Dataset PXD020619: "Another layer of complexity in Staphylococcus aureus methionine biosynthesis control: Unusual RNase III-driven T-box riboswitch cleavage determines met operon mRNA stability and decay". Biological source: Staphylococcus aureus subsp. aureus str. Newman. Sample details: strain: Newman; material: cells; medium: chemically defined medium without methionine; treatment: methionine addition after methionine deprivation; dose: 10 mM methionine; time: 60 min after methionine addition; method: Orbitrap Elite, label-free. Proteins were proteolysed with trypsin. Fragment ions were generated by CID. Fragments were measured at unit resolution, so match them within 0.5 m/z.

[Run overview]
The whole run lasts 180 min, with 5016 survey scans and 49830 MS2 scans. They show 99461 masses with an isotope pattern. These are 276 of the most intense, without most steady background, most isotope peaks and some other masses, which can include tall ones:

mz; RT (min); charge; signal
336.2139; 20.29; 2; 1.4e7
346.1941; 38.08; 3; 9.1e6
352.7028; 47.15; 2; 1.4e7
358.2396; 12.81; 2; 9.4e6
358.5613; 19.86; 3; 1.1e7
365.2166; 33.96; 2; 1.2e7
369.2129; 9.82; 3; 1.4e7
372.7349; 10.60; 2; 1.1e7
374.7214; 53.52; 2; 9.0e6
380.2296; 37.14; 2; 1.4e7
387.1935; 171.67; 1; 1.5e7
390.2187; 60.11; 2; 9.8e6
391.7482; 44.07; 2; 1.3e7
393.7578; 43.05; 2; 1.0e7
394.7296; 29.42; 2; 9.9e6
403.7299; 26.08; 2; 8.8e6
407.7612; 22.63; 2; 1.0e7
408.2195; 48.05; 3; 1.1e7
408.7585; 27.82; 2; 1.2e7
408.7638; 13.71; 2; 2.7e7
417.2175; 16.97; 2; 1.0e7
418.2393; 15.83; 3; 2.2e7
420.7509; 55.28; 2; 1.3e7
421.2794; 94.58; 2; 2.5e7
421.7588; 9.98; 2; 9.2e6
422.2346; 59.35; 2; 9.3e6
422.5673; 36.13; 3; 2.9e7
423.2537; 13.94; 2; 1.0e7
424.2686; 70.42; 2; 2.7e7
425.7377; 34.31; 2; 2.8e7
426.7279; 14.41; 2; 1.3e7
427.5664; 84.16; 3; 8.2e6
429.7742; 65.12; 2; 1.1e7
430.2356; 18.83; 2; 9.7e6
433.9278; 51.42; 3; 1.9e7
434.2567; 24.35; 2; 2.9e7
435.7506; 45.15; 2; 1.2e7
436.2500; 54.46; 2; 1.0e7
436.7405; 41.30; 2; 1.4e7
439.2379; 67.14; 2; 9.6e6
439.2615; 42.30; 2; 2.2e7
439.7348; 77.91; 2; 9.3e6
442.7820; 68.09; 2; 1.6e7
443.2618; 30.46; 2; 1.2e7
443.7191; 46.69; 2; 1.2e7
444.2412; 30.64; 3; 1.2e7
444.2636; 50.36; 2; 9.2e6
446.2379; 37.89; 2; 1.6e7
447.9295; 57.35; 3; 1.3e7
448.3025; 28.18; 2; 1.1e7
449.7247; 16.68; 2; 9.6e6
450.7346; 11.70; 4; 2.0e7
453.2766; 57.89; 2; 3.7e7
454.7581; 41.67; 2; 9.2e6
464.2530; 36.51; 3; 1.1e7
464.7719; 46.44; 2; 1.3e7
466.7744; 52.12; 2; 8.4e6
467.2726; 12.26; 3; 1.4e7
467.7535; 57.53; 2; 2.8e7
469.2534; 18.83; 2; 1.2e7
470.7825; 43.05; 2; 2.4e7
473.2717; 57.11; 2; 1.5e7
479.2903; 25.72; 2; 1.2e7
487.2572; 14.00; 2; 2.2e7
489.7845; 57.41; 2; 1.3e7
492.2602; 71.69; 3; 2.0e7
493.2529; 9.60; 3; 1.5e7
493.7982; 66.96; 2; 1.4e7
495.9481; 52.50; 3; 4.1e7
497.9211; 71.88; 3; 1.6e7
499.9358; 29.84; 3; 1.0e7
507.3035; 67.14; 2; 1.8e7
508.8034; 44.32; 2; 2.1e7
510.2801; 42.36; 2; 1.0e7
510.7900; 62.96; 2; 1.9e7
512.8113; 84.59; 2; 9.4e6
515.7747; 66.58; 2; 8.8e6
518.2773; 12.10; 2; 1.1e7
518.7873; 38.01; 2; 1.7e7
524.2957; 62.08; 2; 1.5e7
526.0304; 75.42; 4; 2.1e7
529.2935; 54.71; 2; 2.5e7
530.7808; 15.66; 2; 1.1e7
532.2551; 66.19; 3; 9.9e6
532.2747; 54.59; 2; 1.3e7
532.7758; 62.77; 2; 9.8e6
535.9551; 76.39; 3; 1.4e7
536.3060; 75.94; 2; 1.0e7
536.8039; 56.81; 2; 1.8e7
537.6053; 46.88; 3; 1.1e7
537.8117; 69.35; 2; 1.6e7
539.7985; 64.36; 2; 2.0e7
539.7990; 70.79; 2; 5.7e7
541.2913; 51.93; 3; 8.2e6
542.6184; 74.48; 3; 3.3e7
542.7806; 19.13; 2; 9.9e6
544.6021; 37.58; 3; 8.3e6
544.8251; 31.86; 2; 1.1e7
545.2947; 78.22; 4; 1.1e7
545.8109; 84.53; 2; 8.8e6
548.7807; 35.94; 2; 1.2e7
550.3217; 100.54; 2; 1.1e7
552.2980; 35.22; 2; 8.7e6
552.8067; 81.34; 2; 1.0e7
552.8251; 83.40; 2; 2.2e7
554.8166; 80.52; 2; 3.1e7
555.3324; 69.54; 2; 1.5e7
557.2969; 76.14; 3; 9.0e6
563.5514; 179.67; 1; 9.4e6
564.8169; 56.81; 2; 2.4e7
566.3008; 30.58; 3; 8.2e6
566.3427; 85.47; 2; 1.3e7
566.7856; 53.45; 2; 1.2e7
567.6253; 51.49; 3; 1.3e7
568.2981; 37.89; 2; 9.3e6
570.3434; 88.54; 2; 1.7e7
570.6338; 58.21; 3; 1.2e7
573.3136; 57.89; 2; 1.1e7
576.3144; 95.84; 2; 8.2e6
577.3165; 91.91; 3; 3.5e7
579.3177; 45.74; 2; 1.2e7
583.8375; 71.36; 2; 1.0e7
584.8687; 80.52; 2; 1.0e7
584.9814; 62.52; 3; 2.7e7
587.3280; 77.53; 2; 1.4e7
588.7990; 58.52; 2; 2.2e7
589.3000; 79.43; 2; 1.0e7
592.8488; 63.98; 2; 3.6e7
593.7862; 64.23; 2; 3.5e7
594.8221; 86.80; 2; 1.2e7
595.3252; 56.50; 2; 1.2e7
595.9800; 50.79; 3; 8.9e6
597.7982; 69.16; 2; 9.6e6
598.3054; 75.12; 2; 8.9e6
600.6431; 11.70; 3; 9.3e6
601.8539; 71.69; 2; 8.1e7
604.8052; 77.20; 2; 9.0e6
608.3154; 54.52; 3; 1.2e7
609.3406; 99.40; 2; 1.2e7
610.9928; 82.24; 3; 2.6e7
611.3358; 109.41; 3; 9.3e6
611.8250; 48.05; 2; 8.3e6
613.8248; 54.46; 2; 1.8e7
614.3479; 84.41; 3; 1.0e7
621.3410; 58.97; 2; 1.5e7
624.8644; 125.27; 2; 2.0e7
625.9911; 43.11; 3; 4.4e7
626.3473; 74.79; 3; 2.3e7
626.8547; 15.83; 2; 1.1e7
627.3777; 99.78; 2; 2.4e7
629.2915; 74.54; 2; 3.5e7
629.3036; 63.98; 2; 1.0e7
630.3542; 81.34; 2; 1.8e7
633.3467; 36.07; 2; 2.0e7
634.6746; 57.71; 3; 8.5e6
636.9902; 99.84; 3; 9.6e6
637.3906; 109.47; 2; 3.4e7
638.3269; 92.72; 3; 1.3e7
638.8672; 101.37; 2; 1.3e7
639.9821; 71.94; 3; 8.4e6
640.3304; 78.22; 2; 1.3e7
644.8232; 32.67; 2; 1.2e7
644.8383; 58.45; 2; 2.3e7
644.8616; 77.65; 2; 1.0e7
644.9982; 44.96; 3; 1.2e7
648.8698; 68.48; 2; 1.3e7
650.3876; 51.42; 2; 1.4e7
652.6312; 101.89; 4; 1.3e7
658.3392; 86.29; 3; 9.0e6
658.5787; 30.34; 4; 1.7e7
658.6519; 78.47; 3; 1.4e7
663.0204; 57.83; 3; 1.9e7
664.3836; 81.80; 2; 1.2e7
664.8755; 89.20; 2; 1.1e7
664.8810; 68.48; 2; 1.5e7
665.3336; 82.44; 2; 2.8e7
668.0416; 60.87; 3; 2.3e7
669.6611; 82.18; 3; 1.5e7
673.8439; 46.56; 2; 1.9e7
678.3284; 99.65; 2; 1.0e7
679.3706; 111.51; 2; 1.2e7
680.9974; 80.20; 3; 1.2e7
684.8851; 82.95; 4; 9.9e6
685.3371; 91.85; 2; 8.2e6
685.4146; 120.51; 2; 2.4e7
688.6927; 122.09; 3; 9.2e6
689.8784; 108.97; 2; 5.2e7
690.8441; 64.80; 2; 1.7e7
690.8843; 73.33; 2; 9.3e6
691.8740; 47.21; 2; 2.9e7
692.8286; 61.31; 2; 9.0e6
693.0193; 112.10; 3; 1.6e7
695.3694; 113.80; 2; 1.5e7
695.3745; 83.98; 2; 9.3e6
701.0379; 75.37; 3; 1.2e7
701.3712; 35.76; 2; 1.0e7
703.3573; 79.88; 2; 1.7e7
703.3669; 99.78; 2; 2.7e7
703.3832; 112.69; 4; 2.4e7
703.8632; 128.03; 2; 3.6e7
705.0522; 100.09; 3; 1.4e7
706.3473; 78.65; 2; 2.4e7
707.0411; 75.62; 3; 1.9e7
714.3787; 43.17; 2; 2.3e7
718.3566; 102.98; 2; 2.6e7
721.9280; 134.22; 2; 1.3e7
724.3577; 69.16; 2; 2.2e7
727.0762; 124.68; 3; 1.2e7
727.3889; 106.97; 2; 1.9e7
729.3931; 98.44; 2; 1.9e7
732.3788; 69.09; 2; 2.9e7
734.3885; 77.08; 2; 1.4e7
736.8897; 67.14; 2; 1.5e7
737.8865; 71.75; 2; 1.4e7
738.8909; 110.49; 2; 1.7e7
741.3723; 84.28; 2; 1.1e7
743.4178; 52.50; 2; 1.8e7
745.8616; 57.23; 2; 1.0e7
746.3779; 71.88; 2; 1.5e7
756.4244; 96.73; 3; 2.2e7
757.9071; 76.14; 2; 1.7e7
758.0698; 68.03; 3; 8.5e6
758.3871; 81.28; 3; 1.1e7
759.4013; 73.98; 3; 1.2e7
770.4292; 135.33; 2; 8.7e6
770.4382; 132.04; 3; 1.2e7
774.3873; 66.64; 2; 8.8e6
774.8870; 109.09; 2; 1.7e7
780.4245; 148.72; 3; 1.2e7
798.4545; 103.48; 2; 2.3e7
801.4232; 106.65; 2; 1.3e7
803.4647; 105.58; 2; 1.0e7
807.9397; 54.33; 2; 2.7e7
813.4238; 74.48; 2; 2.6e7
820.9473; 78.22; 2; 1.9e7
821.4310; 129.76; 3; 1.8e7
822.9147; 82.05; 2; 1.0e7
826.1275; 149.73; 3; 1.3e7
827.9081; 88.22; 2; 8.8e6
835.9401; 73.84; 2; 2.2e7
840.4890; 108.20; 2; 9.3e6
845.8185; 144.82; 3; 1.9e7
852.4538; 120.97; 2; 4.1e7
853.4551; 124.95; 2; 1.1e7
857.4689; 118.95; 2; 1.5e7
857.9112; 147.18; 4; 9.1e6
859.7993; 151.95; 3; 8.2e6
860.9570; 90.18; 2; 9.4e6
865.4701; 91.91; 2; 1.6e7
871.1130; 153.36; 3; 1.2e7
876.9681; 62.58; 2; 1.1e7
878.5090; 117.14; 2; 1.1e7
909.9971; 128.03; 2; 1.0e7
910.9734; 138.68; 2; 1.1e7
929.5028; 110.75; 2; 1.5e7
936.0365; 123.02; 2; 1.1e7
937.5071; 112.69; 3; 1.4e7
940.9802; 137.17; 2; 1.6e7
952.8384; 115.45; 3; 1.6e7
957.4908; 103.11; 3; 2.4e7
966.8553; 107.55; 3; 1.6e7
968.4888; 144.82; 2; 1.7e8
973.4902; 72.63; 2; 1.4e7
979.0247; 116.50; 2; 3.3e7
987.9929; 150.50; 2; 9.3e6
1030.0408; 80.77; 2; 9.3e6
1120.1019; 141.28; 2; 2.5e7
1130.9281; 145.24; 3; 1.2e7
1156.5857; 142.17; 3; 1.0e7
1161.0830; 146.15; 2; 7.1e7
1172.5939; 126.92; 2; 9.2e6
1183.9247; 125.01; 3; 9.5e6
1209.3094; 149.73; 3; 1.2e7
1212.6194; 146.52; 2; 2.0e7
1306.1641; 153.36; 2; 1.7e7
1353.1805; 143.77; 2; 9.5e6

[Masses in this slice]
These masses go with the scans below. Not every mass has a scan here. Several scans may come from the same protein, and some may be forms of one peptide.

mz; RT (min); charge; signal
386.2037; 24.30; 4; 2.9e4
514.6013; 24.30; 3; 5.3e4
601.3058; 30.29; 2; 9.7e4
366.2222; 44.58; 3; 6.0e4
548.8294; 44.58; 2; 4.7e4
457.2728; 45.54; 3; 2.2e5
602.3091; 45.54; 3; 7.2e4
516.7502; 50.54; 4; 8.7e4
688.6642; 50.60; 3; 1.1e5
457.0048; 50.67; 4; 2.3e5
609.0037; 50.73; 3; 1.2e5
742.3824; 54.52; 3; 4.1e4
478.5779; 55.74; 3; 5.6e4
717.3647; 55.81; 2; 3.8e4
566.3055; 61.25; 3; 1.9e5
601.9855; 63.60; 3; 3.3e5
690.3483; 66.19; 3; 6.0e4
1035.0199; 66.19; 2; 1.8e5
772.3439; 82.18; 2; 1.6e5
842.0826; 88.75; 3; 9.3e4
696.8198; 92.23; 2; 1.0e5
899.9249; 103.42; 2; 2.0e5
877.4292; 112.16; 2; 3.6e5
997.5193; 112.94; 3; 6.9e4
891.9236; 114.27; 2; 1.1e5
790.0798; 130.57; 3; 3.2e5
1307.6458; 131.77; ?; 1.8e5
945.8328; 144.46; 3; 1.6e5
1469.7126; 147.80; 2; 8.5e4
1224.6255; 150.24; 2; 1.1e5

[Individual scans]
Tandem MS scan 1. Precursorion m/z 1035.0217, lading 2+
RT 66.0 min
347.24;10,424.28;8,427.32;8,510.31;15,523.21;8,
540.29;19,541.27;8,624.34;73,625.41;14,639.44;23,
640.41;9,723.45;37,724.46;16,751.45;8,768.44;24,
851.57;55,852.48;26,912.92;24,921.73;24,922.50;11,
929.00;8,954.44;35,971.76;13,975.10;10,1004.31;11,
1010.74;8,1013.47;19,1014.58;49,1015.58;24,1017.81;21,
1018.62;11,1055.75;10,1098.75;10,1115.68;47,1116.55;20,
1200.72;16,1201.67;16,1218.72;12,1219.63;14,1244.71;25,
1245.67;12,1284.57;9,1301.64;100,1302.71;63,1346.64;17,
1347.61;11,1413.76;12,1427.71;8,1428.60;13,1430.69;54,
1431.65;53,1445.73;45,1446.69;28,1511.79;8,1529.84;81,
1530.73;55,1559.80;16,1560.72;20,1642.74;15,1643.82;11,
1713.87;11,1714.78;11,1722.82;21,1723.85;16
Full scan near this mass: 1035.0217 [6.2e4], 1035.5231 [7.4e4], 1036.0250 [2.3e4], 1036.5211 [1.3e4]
Matched peaks: {"y3": 347.24, "y4": 510.31, "y5": 624.34, "y6": 723.45, "y7": 851.57, "y8": 1014.58, "y9": 1115.68, "y10": 1244.71, "y11": 1301.64, "y12": 1430.69, "y13": 1529.84, "y14": 1642.74, "y15": 1713.87, "y16++": 921.73, "b4": 427.32, "b5": 540.29, "b6": 639.44, "b7": 768.44, "b9": 954.44, "b11": 1218.72, "b12": 1346.64, "b13": 1445.73, "b14": 1559.80, "b15": 1722.82, "y13-H2O": 1511.79, "b7-NH3": 751.45, "b11-H2O": 1200.72, "b13-H2O": 1427.71, "b5 isotope": 541.27, "y5 isotope": 625.41, "b6 isotope": 640.41, "y6 isotope": 724.46, "y7 isotope": 852.48, "y8 isotope": 1015.58, "y9 isotope": 1116.55, "y10 isotope": 1245.67, "y11 isotope": 1302.71, "b12 isotope": 1347.61, "y12 isotope": 1431.65, "b13 isotope": 1446.69, "y13 isotope": 1530.73, "y14 isotope": 1643.82, "y15 isotope": 1714.78, "b15 isotope": 1723.85}
Call: VQQAIVEGETYQVNYTAR [secure, 99%]
From: Anthranilate/para-aminobenzoate synthase component I (pabB, A0A0H3K7H3)

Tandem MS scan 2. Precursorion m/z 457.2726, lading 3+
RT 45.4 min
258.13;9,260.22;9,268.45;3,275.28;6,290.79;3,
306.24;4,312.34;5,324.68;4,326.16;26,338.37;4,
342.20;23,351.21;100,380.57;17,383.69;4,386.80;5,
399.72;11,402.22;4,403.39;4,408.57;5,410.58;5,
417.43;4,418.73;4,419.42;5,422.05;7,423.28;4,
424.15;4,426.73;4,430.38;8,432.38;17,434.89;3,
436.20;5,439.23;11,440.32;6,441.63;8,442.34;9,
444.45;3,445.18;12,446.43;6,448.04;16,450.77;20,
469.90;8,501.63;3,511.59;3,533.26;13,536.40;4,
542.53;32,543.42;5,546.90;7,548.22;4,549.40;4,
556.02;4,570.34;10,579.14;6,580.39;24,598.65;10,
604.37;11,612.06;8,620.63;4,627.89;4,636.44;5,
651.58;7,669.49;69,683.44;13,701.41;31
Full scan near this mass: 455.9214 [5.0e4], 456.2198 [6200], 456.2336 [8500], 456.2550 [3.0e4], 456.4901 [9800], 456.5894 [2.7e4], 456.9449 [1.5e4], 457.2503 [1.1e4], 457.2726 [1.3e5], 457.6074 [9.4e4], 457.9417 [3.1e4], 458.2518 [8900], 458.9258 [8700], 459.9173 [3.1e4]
Matched peaks: nothing assigned
Call: unassigned

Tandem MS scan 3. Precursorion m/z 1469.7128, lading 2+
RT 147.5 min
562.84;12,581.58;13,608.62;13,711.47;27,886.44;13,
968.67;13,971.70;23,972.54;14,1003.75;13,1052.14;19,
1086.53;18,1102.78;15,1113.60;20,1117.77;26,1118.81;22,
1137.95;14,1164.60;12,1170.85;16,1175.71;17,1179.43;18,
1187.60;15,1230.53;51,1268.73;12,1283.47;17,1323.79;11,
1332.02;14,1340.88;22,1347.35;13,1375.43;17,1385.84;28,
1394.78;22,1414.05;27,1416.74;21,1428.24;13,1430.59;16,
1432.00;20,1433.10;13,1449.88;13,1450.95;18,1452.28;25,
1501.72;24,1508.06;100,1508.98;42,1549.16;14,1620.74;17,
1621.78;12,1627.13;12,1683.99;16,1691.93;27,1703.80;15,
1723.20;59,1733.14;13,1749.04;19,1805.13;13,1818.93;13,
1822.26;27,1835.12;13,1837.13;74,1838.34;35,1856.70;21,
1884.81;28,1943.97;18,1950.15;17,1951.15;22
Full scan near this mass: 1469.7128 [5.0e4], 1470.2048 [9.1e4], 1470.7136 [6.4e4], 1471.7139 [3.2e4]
Matched peaks: {"y10": 1117.77, "y11": 1230.53, "y13": 1508.06, "y16": 1837.13, "y17": 1950.15, "b9": 1102.78, "b12": 1432.00, "b15": 1822.26, "b5-NH3": 581.58, "b8-H2O": 971.70, "b14-NH3": 1691.93, "b15-NH3": 1805.13, "y7 or b6": 711.47, "b8-H2O isotope": 972.54, "y10 isotope": 1118.81, "b12 isotope": 1433.10, "y13 isotope": 1508.98, "y17 isotope": 1951.15}
Call: LNQEIIDYIDTLNYIDQYSSAGSFR [probable, 90%]
From: DNA polymerase beta (rpoD, A0A0H3KFV8)

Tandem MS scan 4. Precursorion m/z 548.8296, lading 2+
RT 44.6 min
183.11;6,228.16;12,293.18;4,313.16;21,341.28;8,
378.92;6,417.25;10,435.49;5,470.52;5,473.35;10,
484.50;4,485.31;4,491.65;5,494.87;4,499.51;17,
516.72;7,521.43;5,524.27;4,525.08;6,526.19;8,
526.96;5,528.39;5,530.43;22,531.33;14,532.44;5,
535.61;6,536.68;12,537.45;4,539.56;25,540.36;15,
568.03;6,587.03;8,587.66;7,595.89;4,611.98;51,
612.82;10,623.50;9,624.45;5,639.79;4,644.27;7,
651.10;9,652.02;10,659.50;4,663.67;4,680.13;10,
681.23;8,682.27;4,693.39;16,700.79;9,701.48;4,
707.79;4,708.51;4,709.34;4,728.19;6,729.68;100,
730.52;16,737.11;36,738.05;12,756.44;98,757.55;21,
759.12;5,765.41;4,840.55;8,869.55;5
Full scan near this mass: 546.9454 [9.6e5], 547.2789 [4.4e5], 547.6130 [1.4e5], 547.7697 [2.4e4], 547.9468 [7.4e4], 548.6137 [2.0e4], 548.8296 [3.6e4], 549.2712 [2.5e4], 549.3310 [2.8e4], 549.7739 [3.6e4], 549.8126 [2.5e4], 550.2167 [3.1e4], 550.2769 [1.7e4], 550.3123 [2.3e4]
Matched peaks: {"y4": 473.35, "y5": 659.50, "y6": 756.44, "y7": 869.55, "y9++": 499.51, "b3": 228.16, "b4": 341.28, "a4": 313.16, "a7": 693.39, "y6 isotope": 757.55}
Call: VGALPWPTKK [secure, 99%]
From: Phosphatidylglycerol--prolipoprotein diacylglyceryl transferase (lgt, A6QF69)

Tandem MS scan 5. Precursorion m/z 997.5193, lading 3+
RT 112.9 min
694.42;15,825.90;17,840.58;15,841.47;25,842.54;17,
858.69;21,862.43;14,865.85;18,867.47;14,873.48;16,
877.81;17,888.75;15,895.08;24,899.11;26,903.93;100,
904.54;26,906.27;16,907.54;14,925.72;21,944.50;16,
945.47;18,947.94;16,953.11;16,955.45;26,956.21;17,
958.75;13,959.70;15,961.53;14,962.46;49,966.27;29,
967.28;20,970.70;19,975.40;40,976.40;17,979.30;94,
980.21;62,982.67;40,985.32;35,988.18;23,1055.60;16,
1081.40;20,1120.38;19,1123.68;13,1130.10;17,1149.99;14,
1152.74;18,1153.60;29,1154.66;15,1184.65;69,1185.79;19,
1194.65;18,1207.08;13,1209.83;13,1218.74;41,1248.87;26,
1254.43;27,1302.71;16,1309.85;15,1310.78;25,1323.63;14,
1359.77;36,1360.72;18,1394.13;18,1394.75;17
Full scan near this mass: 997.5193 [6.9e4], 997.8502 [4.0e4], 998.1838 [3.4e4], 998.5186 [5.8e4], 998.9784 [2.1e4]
Matched peaks: {"y10": 982.67, "y11": 1081.40, "y12": 1194.65, "y17++": 903.93, "y18++": 961.53, "y21++": 1149.99, "y22++": 1218.74, "y23++": 1254.43, "y24++": 1310.78, "b11": 1184.65, "b16++": 899.11, "b17++": 955.45, "b19++": 1055.60, "b22++": 1207.08, "b26++": 1394.13, "b11 isotope": 1185.79}
Call: VASILAHTLYDYPSHQLVTFGVTGTN(+0.98)GK [probable, 85%]
From: UDP-N-acetylmuramoyl-L-alanyl-D-glutamate--L-lysine ligase (murE, P65479)

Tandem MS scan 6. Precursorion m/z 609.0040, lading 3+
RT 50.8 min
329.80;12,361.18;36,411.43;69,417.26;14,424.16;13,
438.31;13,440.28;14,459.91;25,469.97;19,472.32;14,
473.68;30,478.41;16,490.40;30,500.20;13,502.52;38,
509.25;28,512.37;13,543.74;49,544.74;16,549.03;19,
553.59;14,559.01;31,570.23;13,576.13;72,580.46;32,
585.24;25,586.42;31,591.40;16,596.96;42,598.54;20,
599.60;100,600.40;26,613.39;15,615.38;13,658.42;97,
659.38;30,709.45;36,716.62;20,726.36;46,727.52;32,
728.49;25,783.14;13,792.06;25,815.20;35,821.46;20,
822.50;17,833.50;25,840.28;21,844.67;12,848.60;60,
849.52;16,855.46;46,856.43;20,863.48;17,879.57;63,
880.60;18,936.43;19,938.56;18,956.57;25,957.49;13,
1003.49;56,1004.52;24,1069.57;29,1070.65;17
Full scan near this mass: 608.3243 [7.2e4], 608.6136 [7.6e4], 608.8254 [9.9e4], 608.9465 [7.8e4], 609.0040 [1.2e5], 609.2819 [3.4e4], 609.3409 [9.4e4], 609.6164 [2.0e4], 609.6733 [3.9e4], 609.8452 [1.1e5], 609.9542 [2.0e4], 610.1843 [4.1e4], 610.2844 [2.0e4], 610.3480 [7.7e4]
Matched peaks: {"y3": 438.31, "y4": 509.25, "y5": 580.46, "y6": 709.45, "y8": 879.57, "y10++": 553.59, "y14++": 815.20, "y14+++": 543.74, "y15++": 863.48, "y15+++": 576.13, "b4": 490.40, "b7": 833.50, "b7++": 417.26, "b8++": 473.68, "b9": 1003.49, "b9++": 502.52, "b10++": 559.01, "b15++": 840.28, "b4-H2O": 472.32, "y8 isotope": 880.60, "b9 isotope": 1004.52}
Call: VPHRDDLIGLEAAYKK [secure, 99%]
From: UDP-N-acetylmuramoyl-L-alanyl-D-glutamate--L-lysine ligase (murE, P65479)

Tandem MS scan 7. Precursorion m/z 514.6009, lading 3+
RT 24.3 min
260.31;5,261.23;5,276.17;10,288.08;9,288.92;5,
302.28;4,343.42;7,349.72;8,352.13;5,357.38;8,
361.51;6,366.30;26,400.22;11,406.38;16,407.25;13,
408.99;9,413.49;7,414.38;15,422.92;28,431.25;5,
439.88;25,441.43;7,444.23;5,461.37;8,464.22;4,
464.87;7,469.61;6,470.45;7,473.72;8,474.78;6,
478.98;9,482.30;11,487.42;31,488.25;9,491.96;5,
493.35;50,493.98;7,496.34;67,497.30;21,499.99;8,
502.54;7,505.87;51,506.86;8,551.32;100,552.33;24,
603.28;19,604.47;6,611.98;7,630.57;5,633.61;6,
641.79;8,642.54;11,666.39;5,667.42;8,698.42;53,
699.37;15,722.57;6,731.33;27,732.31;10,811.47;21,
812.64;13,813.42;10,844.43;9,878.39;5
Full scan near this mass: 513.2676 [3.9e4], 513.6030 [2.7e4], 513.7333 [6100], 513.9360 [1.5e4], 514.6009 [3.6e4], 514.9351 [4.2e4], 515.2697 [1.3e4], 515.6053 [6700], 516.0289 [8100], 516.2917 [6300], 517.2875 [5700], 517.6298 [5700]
Matched peaks: {"y2": 260.31, "y5": 551.32, "y5++": 276.17, "y6++": 349.72, "y7": 811.47, "y7++": 406.38, "y8++": 470.45, "b5": 603.28, "b6": 731.33, "b6++": 366.30, "b7": 844.43, "b7++": 422.92, "b8++": 496.34, "b11++": 641.79, "b6-H2O++": 357.38, "b8-H2O++": 487.42, "y6 or b12++": 698.42, "y5 isotope": 552.33, "b5 isotope": 604.47, "b6 isotope": 732.31, "y7 isotope": 812.64}
Call: GREPYQIM(+15.99)PGHIK [secure, 99%]
From: UDP-N-acetylmuramoyl-L-alanyl-D-glutamate--L-lysine ligase (murE, P65479)

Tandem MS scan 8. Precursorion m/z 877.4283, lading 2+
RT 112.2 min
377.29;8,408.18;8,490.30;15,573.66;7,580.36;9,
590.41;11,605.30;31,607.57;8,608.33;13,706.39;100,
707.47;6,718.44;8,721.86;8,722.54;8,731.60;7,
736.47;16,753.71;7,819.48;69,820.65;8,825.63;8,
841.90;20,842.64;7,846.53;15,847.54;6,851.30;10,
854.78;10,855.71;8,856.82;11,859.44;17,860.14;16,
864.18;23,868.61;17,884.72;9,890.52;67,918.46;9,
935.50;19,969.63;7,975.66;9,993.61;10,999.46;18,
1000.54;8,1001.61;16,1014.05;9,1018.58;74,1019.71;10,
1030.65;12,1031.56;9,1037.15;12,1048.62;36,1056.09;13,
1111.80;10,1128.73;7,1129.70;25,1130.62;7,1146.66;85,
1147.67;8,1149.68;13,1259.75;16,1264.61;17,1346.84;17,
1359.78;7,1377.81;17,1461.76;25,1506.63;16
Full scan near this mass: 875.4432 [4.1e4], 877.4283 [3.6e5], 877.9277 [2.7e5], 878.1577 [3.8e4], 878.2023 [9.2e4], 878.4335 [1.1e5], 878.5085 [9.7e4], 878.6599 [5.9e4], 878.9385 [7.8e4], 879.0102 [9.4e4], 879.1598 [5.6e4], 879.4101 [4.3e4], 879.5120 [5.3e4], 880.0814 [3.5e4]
Matched peaks: {"y3": 377.29, "y4": 490.30, "y5": 605.30, "y6": 706.39, "y7": 819.48, "y8": 890.52, "y9": 1018.58, "y10": 1146.66, "y10++": 573.66, "y11": 1259.75, "y12": 1346.84, "y13": 1461.76, "y13++": 731.60, "b3": 408.18, "b5": 608.33, "b6": 736.47, "b8": 935.50, "b9": 1048.62, "b10": 1149.68, "b11": 1264.61, "b12": 1377.81, "b13": 1506.63, "y10-H2O": 1128.73, "b8-NH3": 918.46, "b12-H2O": 1359.78, "a5": 580.36, "parent-H2O++": 868.61, "y6 isotope": 707.47, "y7 isotope": 820.65, "y9 isotope": 1019.71, "y10 isotope": 1147.67}
Call: YEDSLQQAITDLETK [secure, 99%]
From: Uncharacterized protein (NWMN_0823, A0A0H3KFC1)

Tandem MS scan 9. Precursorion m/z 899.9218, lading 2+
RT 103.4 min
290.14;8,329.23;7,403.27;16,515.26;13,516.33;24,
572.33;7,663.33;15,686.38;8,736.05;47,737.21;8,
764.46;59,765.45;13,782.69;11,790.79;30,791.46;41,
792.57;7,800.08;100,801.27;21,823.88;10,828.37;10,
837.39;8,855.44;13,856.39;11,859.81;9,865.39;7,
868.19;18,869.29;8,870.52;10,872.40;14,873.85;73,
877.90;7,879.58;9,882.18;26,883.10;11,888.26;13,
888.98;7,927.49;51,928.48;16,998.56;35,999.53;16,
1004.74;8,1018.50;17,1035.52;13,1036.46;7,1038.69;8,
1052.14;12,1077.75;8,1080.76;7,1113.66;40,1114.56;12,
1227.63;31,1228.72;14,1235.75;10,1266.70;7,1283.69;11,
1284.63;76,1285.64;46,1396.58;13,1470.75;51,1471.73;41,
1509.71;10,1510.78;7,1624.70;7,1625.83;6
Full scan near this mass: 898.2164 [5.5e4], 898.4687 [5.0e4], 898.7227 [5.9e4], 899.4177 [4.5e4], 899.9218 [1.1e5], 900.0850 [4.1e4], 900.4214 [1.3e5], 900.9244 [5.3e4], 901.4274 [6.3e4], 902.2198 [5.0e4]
Matched peaks: {"y2": 290.14, "y3": 403.27, "y4": 516.33, "y5": 663.33, "y6": 764.46, "y7": 927.49, "y8": 998.56, "y9": 1113.66, "y10": 1227.63, "y11": 1284.63, "y12": 1470.75, "y12++": 736.05, "y13++": 800.08, "b3": 329.23, "b4": 515.26, "b5": 572.33, "b6": 686.38, "b8": 872.40, "b9": 1035.52, "b11": 1283.69, "b12": 1396.58, "b13": 1509.71, "b14": 1624.70, "y11-H2O": 1266.70, "b8-NH3": 855.44, "b9-NH3": 1018.50, "y6 isotope": 765.45, "y7 isotope": 928.48, "y8 isotope": 999.53, "b9 isotope": 1036.46, "y9 isotope": 1114.56, "y10 isotope": 1228.72, "y11 isotope": 1285.64, "y12 isotope": 1471.73, "b13 isotope": 1510.78, "b14 isotope": 1625.83}
Call: SLQWGNDAYTM(+15.99)ILDR [secure, 99%]
From: Uncharacterized protein (NWMN_1845, A0A0H3K9F0)

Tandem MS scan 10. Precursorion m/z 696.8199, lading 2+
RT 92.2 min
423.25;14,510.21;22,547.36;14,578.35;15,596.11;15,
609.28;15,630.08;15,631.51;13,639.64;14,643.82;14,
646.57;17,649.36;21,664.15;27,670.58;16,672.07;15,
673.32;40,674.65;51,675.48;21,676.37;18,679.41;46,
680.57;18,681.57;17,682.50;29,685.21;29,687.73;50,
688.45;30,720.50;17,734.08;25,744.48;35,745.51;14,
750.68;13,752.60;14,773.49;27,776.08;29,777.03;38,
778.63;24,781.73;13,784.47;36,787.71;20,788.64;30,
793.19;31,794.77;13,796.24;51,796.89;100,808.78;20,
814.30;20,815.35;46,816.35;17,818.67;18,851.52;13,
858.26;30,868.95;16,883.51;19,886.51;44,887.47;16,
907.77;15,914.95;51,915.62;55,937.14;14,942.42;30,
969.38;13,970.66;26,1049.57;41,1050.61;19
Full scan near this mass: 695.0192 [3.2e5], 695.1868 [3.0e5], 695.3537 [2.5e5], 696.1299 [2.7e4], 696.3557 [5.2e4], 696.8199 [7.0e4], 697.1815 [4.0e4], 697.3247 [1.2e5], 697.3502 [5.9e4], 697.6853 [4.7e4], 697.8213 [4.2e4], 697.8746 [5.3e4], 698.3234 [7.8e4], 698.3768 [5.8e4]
Matched peaks: {"y3": 423.25, "y4": 510.21, "y5": 673.32, "y6": 744.48, "y7": 815.35, "y8": 886.51, "y9": 1049.57, "b5": 578.35, "b6": 649.36, "b7": 720.50, "b8": 883.51, "b9": 970.66, "parent-H2O++": 687.73, "y6 isotope": 745.51, "y7 isotope": 816.35, "y8 isotope": 887.47, "y9 isotope": 1050.61}
Call: DDIYAAAYSFEK [secure, 99%]
From: Anthranilate/para-aminobenzoate synthase component I (pabB, A0A0H3K7H3)

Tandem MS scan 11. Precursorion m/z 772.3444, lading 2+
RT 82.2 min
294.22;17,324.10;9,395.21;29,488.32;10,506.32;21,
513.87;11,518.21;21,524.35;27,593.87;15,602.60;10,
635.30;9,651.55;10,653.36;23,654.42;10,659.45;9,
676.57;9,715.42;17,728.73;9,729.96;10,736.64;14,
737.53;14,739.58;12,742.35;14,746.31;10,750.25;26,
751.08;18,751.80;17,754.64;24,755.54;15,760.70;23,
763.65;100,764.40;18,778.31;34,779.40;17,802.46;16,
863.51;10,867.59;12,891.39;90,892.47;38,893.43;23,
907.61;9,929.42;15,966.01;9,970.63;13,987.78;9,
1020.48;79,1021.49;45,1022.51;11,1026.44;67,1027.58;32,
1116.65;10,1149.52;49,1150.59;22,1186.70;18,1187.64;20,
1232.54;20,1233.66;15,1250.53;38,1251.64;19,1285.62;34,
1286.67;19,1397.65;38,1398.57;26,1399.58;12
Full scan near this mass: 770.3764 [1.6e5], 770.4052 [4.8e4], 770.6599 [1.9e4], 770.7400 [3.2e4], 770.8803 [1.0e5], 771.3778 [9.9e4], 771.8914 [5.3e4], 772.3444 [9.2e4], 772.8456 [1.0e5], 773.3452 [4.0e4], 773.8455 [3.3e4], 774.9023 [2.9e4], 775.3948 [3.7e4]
Matched peaks: nothing assigned
Call: no confident match

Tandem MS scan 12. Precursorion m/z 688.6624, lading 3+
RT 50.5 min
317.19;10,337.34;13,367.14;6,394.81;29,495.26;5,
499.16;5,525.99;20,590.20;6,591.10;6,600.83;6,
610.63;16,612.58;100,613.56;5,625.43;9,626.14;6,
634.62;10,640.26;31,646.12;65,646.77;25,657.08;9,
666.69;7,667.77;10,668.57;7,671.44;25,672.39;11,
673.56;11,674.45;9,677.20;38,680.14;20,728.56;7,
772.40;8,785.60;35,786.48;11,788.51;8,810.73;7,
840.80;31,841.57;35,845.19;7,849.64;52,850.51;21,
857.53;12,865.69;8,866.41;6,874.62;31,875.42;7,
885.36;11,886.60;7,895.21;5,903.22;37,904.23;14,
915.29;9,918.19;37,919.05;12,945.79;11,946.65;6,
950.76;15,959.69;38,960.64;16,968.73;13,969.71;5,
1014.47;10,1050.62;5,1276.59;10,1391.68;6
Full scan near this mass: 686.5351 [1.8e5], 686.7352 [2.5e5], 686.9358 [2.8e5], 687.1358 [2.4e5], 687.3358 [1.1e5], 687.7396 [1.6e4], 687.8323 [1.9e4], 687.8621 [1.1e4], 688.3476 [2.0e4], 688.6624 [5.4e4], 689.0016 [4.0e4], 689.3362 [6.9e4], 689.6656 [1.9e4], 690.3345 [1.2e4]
Matched peaks: {"y3": 317.19, "y6++": 337.34, "y7": 788.51, "y7++": 394.81, "y9": 1050.62, "y9++": 525.99, "y10++": 590.20, "y11++": 646.77, "y12++": 728.56, "y13++": 785.60, "y14++": 849.64, "y15++": 918.19, "y15+++": 612.58, "y16++": 968.73, "y16+++": 646.12, "b4": 367.14, "b5": 495.26, "b7": 772.40, "b8": 885.36, "b9": 1014.47, "b11": 1276.59, "b12": 1391.68, "b15++": 874.62, "b17++": 959.69, "b17+++": 640.26, "a8": 857.53, "b16++ or y8": 903.22}
Call: GATHQNYIEFDDRAEGIK [secure, 99%]
From: UDP-N-acetylmuramoyl-L-alanyl-D-glutamate--L-lysine ligase (murE, P65479)

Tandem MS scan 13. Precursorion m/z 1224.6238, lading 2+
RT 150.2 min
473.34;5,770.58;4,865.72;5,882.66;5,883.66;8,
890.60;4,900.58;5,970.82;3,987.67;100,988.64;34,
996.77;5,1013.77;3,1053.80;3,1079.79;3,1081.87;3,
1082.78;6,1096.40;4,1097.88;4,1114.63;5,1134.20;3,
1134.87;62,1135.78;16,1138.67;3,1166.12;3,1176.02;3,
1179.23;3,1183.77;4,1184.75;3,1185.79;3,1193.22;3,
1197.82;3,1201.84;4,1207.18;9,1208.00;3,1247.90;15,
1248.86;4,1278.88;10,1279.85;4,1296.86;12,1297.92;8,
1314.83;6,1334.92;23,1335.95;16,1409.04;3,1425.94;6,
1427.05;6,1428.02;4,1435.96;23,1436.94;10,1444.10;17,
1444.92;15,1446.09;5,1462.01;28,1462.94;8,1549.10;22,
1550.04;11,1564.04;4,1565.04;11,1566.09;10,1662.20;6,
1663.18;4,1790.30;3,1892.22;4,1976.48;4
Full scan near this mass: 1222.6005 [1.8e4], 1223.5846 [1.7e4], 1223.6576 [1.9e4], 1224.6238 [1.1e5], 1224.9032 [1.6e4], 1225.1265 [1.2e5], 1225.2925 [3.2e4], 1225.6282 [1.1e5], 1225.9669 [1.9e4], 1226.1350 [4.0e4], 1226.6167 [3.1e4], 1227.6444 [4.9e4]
Matched peaks: {"y5": 473.34, "y9": 890.60, "y10": 987.67, "y11": 1134.87, "y12": 1247.90, "y13": 1334.92, "y14": 1435.96, "y15": 1549.10, "y16": 1662.20, "y17": 1790.30, "b8": 900.58, "b9": 1013.77, "b11": 1201.84, "b12": 1314.83, "b13": 1462.01, "y10-NH3": 970.82, "b7-NH3": 770.58, "b8-H2O": 882.66, "b8-NH3": 883.66, "b9-NH3": 996.77, "b10-NH3": 1097.88, "b11-H2O": 1183.77, "b12-H2O": 1296.86, "b13-H2O": 1444.10, "y10 isotope": 988.64, "y11 isotope": 1135.78, "y12 isotope": 1248.86, "y13 isotope": 1335.95, "y14 isotope": 1436.94, "b13 isotope": 1462.94, "y15 isotope": 1550.04, "y16 isotope": 1663.18}
Call: NNTDLTQILTSLFPC(+57.02)GSITGAPK [probable, 90%]
From: Anthranilate/para-aminobenzoate synthase component I (pabB, A0A0H3K7H3)

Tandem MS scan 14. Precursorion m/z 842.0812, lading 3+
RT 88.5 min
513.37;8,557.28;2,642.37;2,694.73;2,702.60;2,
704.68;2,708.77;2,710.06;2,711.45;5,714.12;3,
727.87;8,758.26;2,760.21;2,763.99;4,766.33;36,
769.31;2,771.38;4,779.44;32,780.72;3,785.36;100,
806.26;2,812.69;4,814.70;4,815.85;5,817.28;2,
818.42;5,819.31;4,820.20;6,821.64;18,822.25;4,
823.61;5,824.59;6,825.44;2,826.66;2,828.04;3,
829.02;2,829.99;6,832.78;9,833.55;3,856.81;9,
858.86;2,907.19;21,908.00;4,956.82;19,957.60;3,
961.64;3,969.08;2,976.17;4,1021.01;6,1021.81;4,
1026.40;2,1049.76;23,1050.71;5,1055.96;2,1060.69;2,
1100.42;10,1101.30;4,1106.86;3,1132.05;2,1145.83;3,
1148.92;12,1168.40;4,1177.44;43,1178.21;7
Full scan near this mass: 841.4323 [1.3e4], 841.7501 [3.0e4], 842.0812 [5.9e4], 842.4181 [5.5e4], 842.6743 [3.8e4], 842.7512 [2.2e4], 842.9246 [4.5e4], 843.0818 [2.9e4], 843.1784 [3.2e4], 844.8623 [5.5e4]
Matched peaks: nothing assigned
Call: not identified

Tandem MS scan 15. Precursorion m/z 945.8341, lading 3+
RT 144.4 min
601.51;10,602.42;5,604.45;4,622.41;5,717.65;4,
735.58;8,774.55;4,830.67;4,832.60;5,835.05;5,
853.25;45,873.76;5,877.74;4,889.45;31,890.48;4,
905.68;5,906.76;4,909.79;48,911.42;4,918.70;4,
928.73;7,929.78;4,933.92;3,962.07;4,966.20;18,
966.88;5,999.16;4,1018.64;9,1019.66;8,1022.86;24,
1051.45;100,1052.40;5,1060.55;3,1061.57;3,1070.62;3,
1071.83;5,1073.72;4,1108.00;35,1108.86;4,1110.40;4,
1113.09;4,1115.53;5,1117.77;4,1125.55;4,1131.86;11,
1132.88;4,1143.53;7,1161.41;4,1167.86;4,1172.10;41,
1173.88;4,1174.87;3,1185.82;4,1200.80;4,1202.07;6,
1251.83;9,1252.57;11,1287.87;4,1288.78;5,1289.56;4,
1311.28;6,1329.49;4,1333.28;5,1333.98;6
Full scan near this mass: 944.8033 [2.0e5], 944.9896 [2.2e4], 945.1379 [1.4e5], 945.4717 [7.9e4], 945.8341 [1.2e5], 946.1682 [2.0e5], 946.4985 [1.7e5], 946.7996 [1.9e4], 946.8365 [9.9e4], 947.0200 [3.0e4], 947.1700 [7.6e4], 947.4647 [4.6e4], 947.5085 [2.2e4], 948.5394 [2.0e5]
Matched peaks: {"y14++": 853.25, "y15++": 909.79, "y16++": 966.20, "y17++": 1022.86, "y18++": 1051.45, "y19++": 1108.00, "y21++": 1172.10, "y22++": 1251.83, "y23+++": 889.45, "b6": 622.41, "b7": 735.58, "b9": 905.68, "b10": 1018.64, "b11": 1131.86, "b6-H2O": 604.45, "b8-H2O": 774.55, "b11 isotope": 1132.88}
Call: GIYC(+57.02)GAIGLLLPTEDDKM(+15.99)IFNIPIR [secure, 99%]
From: Anthranilate/para-aminobenzoate synthase component I (pabB, A0A0H3K7H3)

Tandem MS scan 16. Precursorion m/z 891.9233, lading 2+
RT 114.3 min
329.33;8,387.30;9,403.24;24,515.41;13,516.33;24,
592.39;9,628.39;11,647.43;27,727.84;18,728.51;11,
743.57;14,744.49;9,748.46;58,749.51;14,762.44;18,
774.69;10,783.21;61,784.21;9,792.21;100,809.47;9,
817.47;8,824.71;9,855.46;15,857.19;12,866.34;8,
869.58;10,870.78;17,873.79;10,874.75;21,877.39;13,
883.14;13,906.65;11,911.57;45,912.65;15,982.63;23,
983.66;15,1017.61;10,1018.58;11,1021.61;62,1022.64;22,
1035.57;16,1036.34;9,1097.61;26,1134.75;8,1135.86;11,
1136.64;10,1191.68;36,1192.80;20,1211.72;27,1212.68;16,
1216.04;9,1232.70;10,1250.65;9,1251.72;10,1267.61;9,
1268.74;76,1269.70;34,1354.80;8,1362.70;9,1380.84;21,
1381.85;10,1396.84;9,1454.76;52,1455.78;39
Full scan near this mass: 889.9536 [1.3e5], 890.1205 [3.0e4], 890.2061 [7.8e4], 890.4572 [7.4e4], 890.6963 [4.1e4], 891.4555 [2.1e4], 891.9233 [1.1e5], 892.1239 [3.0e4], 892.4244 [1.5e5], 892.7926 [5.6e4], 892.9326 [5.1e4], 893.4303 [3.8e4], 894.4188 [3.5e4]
Against scan 9, the neutral mass is about 16.00 Da lighter. Recurring here: that scan's b3, b4, b9, y3 and y4. Shifted by that mass: that scan's b11 to 1267.61, b12 to 1380.84, y5 to 647.43, y6 to 748.46, y7 to 911.57.
Matched peaks: {"y3": 403.24, "y4": 516.33, "y5": 647.43, "y6": 748.46, "y7": 911.57, "y8": 982.63, "y9": 1097.61, "y10": 1211.72, "y11": 1268.74, "y12": 1454.76, "y13++": 792.21, "b3": 329.33, "b4": 515.41, "b9": 1035.57, "b11": 1267.61, "b12": 1380.84, "b8-NH3": 855.46, "b9-H2O": 1017.61, "b9-NH3": 1018.58, "b12-H2O": 1362.70, "b11-NH3 or y11-H2O": 1250.65, "parent-H2O++": 883.14, "y6 isotope": 749.51, "y7 isotope": 912.65, "y8 isotope": 983.66, "y10 isotope": 1212.68, "y11 isotope": 1269.70, "b12 isotope": 1381.85, "y12 isotope": 1455.78}
Call: SLQWGNDAYTMILDR [probable, 90%]
From: Uncharacterized protein (NWMN_1845, A0A0H3K9F0)

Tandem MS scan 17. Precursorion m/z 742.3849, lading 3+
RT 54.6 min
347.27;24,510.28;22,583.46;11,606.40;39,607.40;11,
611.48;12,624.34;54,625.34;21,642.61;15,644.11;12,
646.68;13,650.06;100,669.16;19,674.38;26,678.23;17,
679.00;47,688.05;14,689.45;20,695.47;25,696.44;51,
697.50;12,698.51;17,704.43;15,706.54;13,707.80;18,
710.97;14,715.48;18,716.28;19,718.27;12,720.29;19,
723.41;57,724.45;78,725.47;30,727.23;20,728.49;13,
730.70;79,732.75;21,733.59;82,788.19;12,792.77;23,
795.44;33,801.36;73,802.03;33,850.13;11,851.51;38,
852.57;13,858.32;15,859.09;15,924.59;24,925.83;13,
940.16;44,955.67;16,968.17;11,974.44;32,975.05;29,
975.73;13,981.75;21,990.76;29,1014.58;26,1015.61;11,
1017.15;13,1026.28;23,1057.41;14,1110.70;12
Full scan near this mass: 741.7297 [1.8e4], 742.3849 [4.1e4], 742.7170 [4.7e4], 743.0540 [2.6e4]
Compared with scan 1, this peptide measures about 156.10 Da heavier. Shared peaks include scan 1's y3, y4, y5, y6, y7 and y8. Shifted by that mass: that scan's b4 to 583.46 (b5 here), b5 to 696.44 (b6 here), b6 to 795.44 (b7 here), b7 to 924.59 (b8 here), b9 to 1110.70 (b10 here).
Matched peaks: {"y3": 347.27, "y4": 510.28, "y5": 624.34, "y6": 723.41, "y7": 851.51, "y8": 1014.58, "b5": 583.46, "b6": 696.44, "b7": 795.44, "b8": 924.59, "b10": 1110.70, "b11++": 606.40, "b12++": 688.05, "b14++": 801.36, "b16++": 940.16, "b17++": 990.76, "b12-H2O++": 679.00, "b18++ or y18-H2O++": 1026.28, "y5 isotope": 625.34, "b6 isotope": 697.50, "y7 isotope": 852.57, "y8 isotope": 1015.61}
Call: RVQQAIVEGETYQVNYTAR [secure, 99%]
From: Anthranilate/para-aminobenzoate synthase component I (pabB, A0A0H3K7H3)

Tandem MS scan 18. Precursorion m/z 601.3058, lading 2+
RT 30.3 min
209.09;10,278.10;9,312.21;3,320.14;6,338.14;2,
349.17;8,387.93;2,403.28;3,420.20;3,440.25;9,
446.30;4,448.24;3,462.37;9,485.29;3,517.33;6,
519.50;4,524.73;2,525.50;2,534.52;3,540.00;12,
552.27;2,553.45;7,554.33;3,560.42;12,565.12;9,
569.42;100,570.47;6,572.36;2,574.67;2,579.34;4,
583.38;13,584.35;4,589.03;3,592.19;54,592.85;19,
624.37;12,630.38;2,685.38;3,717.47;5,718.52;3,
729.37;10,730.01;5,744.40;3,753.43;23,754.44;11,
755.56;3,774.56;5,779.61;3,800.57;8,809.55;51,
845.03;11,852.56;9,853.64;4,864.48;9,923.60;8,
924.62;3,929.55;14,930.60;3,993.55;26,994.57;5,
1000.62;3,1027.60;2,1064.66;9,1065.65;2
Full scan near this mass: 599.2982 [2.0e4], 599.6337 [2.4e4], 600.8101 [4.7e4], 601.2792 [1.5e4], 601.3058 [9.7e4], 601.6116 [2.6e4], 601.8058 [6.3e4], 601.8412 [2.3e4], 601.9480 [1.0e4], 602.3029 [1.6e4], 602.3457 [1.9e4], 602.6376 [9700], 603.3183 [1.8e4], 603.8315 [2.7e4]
Matched peaks: {"y4": 446.30, "y5": 517.33, "y6": 630.38, "y7": 717.47, "y8": 864.48, "y9": 993.55, "y10": 1064.66, "b2": 209.09, "b3": 338.14, "b4": 485.29, "b5": 572.36, "b6": 685.38, "b10": 1027.60, "b3-H2O": 320.14, "parent-H2O++": 592.19, "y7 isotope": 718.52, "y9 isotope": 994.57, "y10 isotope": 1065.65}
Call: HAEM(+15.99)SLASLAR [secure, 99%]
From: Uncharacterized protein (NWMN_0823, A0A0H3KFC1)

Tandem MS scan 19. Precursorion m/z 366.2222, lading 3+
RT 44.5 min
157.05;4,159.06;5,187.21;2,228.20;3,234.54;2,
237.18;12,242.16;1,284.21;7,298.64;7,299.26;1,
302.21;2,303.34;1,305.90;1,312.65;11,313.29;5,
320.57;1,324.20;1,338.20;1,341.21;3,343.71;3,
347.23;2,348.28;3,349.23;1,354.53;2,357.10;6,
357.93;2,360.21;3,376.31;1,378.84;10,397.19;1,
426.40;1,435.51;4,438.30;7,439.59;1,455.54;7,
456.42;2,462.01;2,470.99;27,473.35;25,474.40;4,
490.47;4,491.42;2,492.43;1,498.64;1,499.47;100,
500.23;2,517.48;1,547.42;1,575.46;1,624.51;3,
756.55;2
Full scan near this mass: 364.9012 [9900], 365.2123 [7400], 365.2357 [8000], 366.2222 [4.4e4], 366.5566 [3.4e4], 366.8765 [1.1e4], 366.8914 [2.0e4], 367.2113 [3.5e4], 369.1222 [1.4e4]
The same neutral mass as scan 4, at another charge and at about the same time. The peaks in common include that scan's b3, b4, y4, y6 and y9++.
Matched peaks: {"y4": 473.35, "y4++": 237.18, "y6": 756.55, "y6++": 378.84, "y7++": 435.51, "y8++": 470.99, "y9++": 499.47, "b2": 157.05, "b3": 228.20, "b4": 341.21, "b5": 438.30, "b6": 624.51, "b6++": 312.65, "W immonium": 159.06, "y4 isotope": 474.40}
Call: VGALPWPTKK [secure, 99%]
From: Phosphatidylglycerol--prolipoprotein diacylglyceryl transferase (lgt, A6QF69)

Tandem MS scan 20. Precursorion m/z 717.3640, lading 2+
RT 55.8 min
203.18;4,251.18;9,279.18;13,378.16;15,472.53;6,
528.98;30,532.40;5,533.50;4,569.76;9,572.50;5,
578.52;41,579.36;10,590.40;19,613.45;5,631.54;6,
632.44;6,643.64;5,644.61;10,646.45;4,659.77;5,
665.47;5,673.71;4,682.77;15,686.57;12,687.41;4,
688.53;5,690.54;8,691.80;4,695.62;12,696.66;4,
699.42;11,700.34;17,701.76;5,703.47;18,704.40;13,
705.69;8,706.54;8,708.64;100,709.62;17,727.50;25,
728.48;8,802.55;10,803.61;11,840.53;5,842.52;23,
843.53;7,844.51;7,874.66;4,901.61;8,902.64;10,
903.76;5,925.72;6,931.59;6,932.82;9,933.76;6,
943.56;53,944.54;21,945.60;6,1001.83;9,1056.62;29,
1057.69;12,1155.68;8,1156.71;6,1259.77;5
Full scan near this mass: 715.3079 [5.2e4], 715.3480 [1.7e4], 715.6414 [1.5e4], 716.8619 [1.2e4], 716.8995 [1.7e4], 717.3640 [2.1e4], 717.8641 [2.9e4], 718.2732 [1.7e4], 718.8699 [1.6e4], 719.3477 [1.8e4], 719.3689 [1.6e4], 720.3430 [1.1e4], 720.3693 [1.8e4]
Matched peaks: {"y5": 590.40, "y6": 727.50, "y7": 842.52, "y8": 943.56, "y8++": 472.53, "y9": 1056.62, "y9++": 528.98, "y10": 1155.68, "y10++": 578.52, "b2": 279.18, "b3": 378.16, "b7": 844.51, "b8": 931.59, "b11": 1259.77, "y5-H2O": 572.50, "a2": 251.18, "parent-H2O++": 708.64, "y6 isotope": 728.48, "y7 isotope": 843.53, "y8 isotope": 944.54, "y9 isotope": 1057.69, "y10 isotope": 1156.71}
Call: FMVITDHSQSLR [secure, 99%]
From: DNA polymerase beta (rpoD, A0A0H3KFV8)

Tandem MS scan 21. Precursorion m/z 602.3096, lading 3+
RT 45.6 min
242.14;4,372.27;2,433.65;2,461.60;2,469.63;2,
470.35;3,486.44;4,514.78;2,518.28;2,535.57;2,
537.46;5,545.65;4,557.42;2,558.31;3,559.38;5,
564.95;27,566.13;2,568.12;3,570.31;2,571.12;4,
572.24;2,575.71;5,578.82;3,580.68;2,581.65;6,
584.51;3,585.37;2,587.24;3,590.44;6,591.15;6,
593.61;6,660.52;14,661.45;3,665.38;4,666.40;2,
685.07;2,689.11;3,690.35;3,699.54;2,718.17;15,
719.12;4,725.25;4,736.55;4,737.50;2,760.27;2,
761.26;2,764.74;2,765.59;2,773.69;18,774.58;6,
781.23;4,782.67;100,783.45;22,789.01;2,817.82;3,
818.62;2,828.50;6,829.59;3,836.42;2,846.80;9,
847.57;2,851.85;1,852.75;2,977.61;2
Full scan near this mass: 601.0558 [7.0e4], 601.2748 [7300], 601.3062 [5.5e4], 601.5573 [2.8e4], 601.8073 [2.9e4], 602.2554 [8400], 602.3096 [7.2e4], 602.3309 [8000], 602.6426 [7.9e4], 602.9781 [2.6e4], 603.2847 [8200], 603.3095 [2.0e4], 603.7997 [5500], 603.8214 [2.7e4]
Matched peaks: {"y4": 537.46, "y5": 665.38, "y6": 828.50, "y9++": 578.82, "y10++": 660.52, "y11++": 718.17, "y12++": 782.67, "y13++": 846.80, "y13+++": 564.95, "b4": 486.44, "b6": 736.55, "b9++": 571.12, "y12-H2O++": 773.69, "y5 isotope": 666.40, "b6 isotope": 737.50, "y6 isotope": 829.59}
Call: LKEDYSLQYKENFK [secure, 99%]
From: Uncharacterized protein (NWMN_0823, A0A0H3KFC1)

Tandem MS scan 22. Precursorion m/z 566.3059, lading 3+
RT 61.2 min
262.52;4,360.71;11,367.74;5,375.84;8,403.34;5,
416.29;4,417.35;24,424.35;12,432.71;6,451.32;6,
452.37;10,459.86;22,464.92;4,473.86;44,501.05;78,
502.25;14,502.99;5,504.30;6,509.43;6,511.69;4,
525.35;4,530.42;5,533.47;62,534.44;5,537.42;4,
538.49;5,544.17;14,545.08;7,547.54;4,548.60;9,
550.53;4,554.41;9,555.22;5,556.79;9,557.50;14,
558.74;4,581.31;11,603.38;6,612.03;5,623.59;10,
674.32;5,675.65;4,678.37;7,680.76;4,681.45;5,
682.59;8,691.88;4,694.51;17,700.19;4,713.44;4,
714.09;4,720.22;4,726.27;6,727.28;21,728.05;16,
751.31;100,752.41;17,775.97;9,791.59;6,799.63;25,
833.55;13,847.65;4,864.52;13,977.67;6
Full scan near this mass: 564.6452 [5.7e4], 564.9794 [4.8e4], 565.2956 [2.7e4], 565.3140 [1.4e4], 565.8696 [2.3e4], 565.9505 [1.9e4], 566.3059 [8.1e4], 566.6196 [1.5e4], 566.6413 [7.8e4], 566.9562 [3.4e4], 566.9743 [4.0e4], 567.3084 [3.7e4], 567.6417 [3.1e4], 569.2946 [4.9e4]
Relative to scan 6, this peptide measures about 128.09 Da lighter. Recurring here: scan 6's b7, b7++ and b8++. Moved by the same mass, divided by the ion's charge: scan 6's b15++ to 775.97 (b14++ here), y5 to 452.37 (y4 here), y6 to 581.31 (y5 here), y14+++ to 501.05 (y13+++ here), y15++ to 799.63 (y14++ here).
Matched peaks: {"y4": 452.37, "y5": 581.31, "y8": 864.52, "y9": 977.67, "y12++": 682.59, "y13+++": 501.05, "y14++": 799.63, "y14+++": 533.47, "b6++": 360.71, "b7": 833.55, "b7++": 417.35, "b8++": 473.86, "b11++": 623.59, "b14++": 775.97, "y6 or b13++": 694.51, "y13++ or y7": 751.31}
Call: VPHRDDLIGLEAAYK [secure, 99%]
From: UDP-N-acetylmuramoyl-L-alanyl-D-glutamate--L-lysine ligase (murE, P65479)

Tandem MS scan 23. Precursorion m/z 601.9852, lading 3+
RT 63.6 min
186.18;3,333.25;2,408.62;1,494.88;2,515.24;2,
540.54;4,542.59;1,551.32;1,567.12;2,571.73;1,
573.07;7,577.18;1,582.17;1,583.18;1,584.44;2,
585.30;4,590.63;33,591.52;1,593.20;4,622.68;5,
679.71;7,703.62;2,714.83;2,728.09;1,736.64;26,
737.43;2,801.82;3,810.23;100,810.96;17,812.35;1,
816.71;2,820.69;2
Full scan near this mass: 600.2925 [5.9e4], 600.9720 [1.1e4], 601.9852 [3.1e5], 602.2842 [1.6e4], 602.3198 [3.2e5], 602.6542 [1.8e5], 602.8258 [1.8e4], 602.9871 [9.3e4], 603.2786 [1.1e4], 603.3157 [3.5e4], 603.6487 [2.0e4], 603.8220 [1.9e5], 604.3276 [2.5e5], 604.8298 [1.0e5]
Matched peaks: {"y5": 590.63, "y6": 703.62, "y10++": 573.07, "y11++": 622.68, "y12++": 679.71, "y13++": 736.64, "y14++": 810.23, "y14+++": 540.54, "b2": 186.18, "y5 isotope": 591.52}
Call: GQFNNVDNVIISKPMK [secure, 99%]
From: Anthranilate/para-aminobenzoate synthase component I (pabB, A0A0H3K7H3)

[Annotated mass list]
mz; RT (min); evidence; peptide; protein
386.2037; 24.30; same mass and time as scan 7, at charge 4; GREPYQIM(+15.99)PGHIK; murE
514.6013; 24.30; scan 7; GREPYQIM(+15.99)PGHIK; murE
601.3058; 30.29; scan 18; HAEM(+15.99)SLASLAR; Uncharacterized protein (A0A0H3KFC1)
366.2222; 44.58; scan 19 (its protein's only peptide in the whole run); VGALPWPTKK; lgt (rests on one peptide)
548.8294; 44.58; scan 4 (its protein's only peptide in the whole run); VGALPWPTKK; lgt (rests on one peptide)
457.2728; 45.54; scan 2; unassigned; -
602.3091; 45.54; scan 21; LKEDYSLQYKENFK; Uncharacterized protein (A0A0H3KFC1)
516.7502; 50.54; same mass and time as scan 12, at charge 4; GATHQNYIEFDDRAEGIK; murE
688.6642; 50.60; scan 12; GATHQNYIEFDDRAEGIK; murE
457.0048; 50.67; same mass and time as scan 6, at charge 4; VPHRDDLIGLEAAYKK; murE
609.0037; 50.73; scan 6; VPHRDDLIGLEAAYKK; murE
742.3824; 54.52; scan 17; RVQQAIVEGETYQVNYTAR; pabB
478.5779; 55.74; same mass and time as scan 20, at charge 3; FMVITDHSQSLR; rpoD
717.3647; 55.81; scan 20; FMVITDHSQSLR; rpoD
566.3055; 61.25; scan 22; VPHRDDLIGLEAAYK; murE
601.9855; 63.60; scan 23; GQFNNVDNVIISKPMK; pabB
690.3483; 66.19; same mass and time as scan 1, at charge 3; VQQAIVEGETYQVNYTAR; pabB
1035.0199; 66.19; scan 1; VQQAIVEGETYQVNYTAR; pabB
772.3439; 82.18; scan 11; unassigned; -
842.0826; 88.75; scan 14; unassigned; -
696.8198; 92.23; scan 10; DDIYAAAYSFEK; pabB
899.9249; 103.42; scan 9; SLQWGNDAYTM(+15.99)ILDR; Uncharacterized protein (A0A0H3K9F0)
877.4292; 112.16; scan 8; YEDSLQQAITDLETK; Uncharacterized protein (A0A0H3KFC1)
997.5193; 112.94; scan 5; VASILAHTLYDYPSHQLVTFGVTGTN(+0.98)GK; murE
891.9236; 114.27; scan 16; SLQWGNDAYTMILDR; Uncharacterized protein (A0A0H3K9F0)
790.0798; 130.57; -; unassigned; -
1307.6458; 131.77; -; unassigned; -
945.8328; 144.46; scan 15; GIYC(+57.02)GAIGLLLPTEDDKM(+15.99)IFNIPIR; pabB
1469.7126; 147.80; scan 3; LNQEIIDYIDTLNYIDQYSSAGSFR; rpoD
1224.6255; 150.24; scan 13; NNTDLTQILTSLFPC(+57.02)GSITGAPK; pabB

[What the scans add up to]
- Scans 1, 10, 13, 15, 17 and 23: 6 peptides of Anthranilate/para-aminobenzoate synthase component I (pabB, A0A0H3K7H3). These scans cover residues 79-90, 125-143, 190-205, 281-303 and 319-343 of its 383 residues.
- Scans 3 and 20: 2 peptides of DNA polymerase beta (rpoD, A0A0H3KFV8). These scans cover residues 161-185 and 363-374 of its 570 residues.
- Scans 5, 6, 7, 12 and 22: 5 peptides of UDP-N-acetylmuramoyl-L-alanyl-D-glutamate--L-lysine ligase (murE, P65479). These scans cover residues 87-114, 423-440 and 458-486 of its 494 residues.
- Scans 8, 18 and 21: 3 peptides of Uncharacterized protein (NWMN_0823, A0A0H3KFC1). These scans cover residues 81-95 and 103-127 of its 127 residues.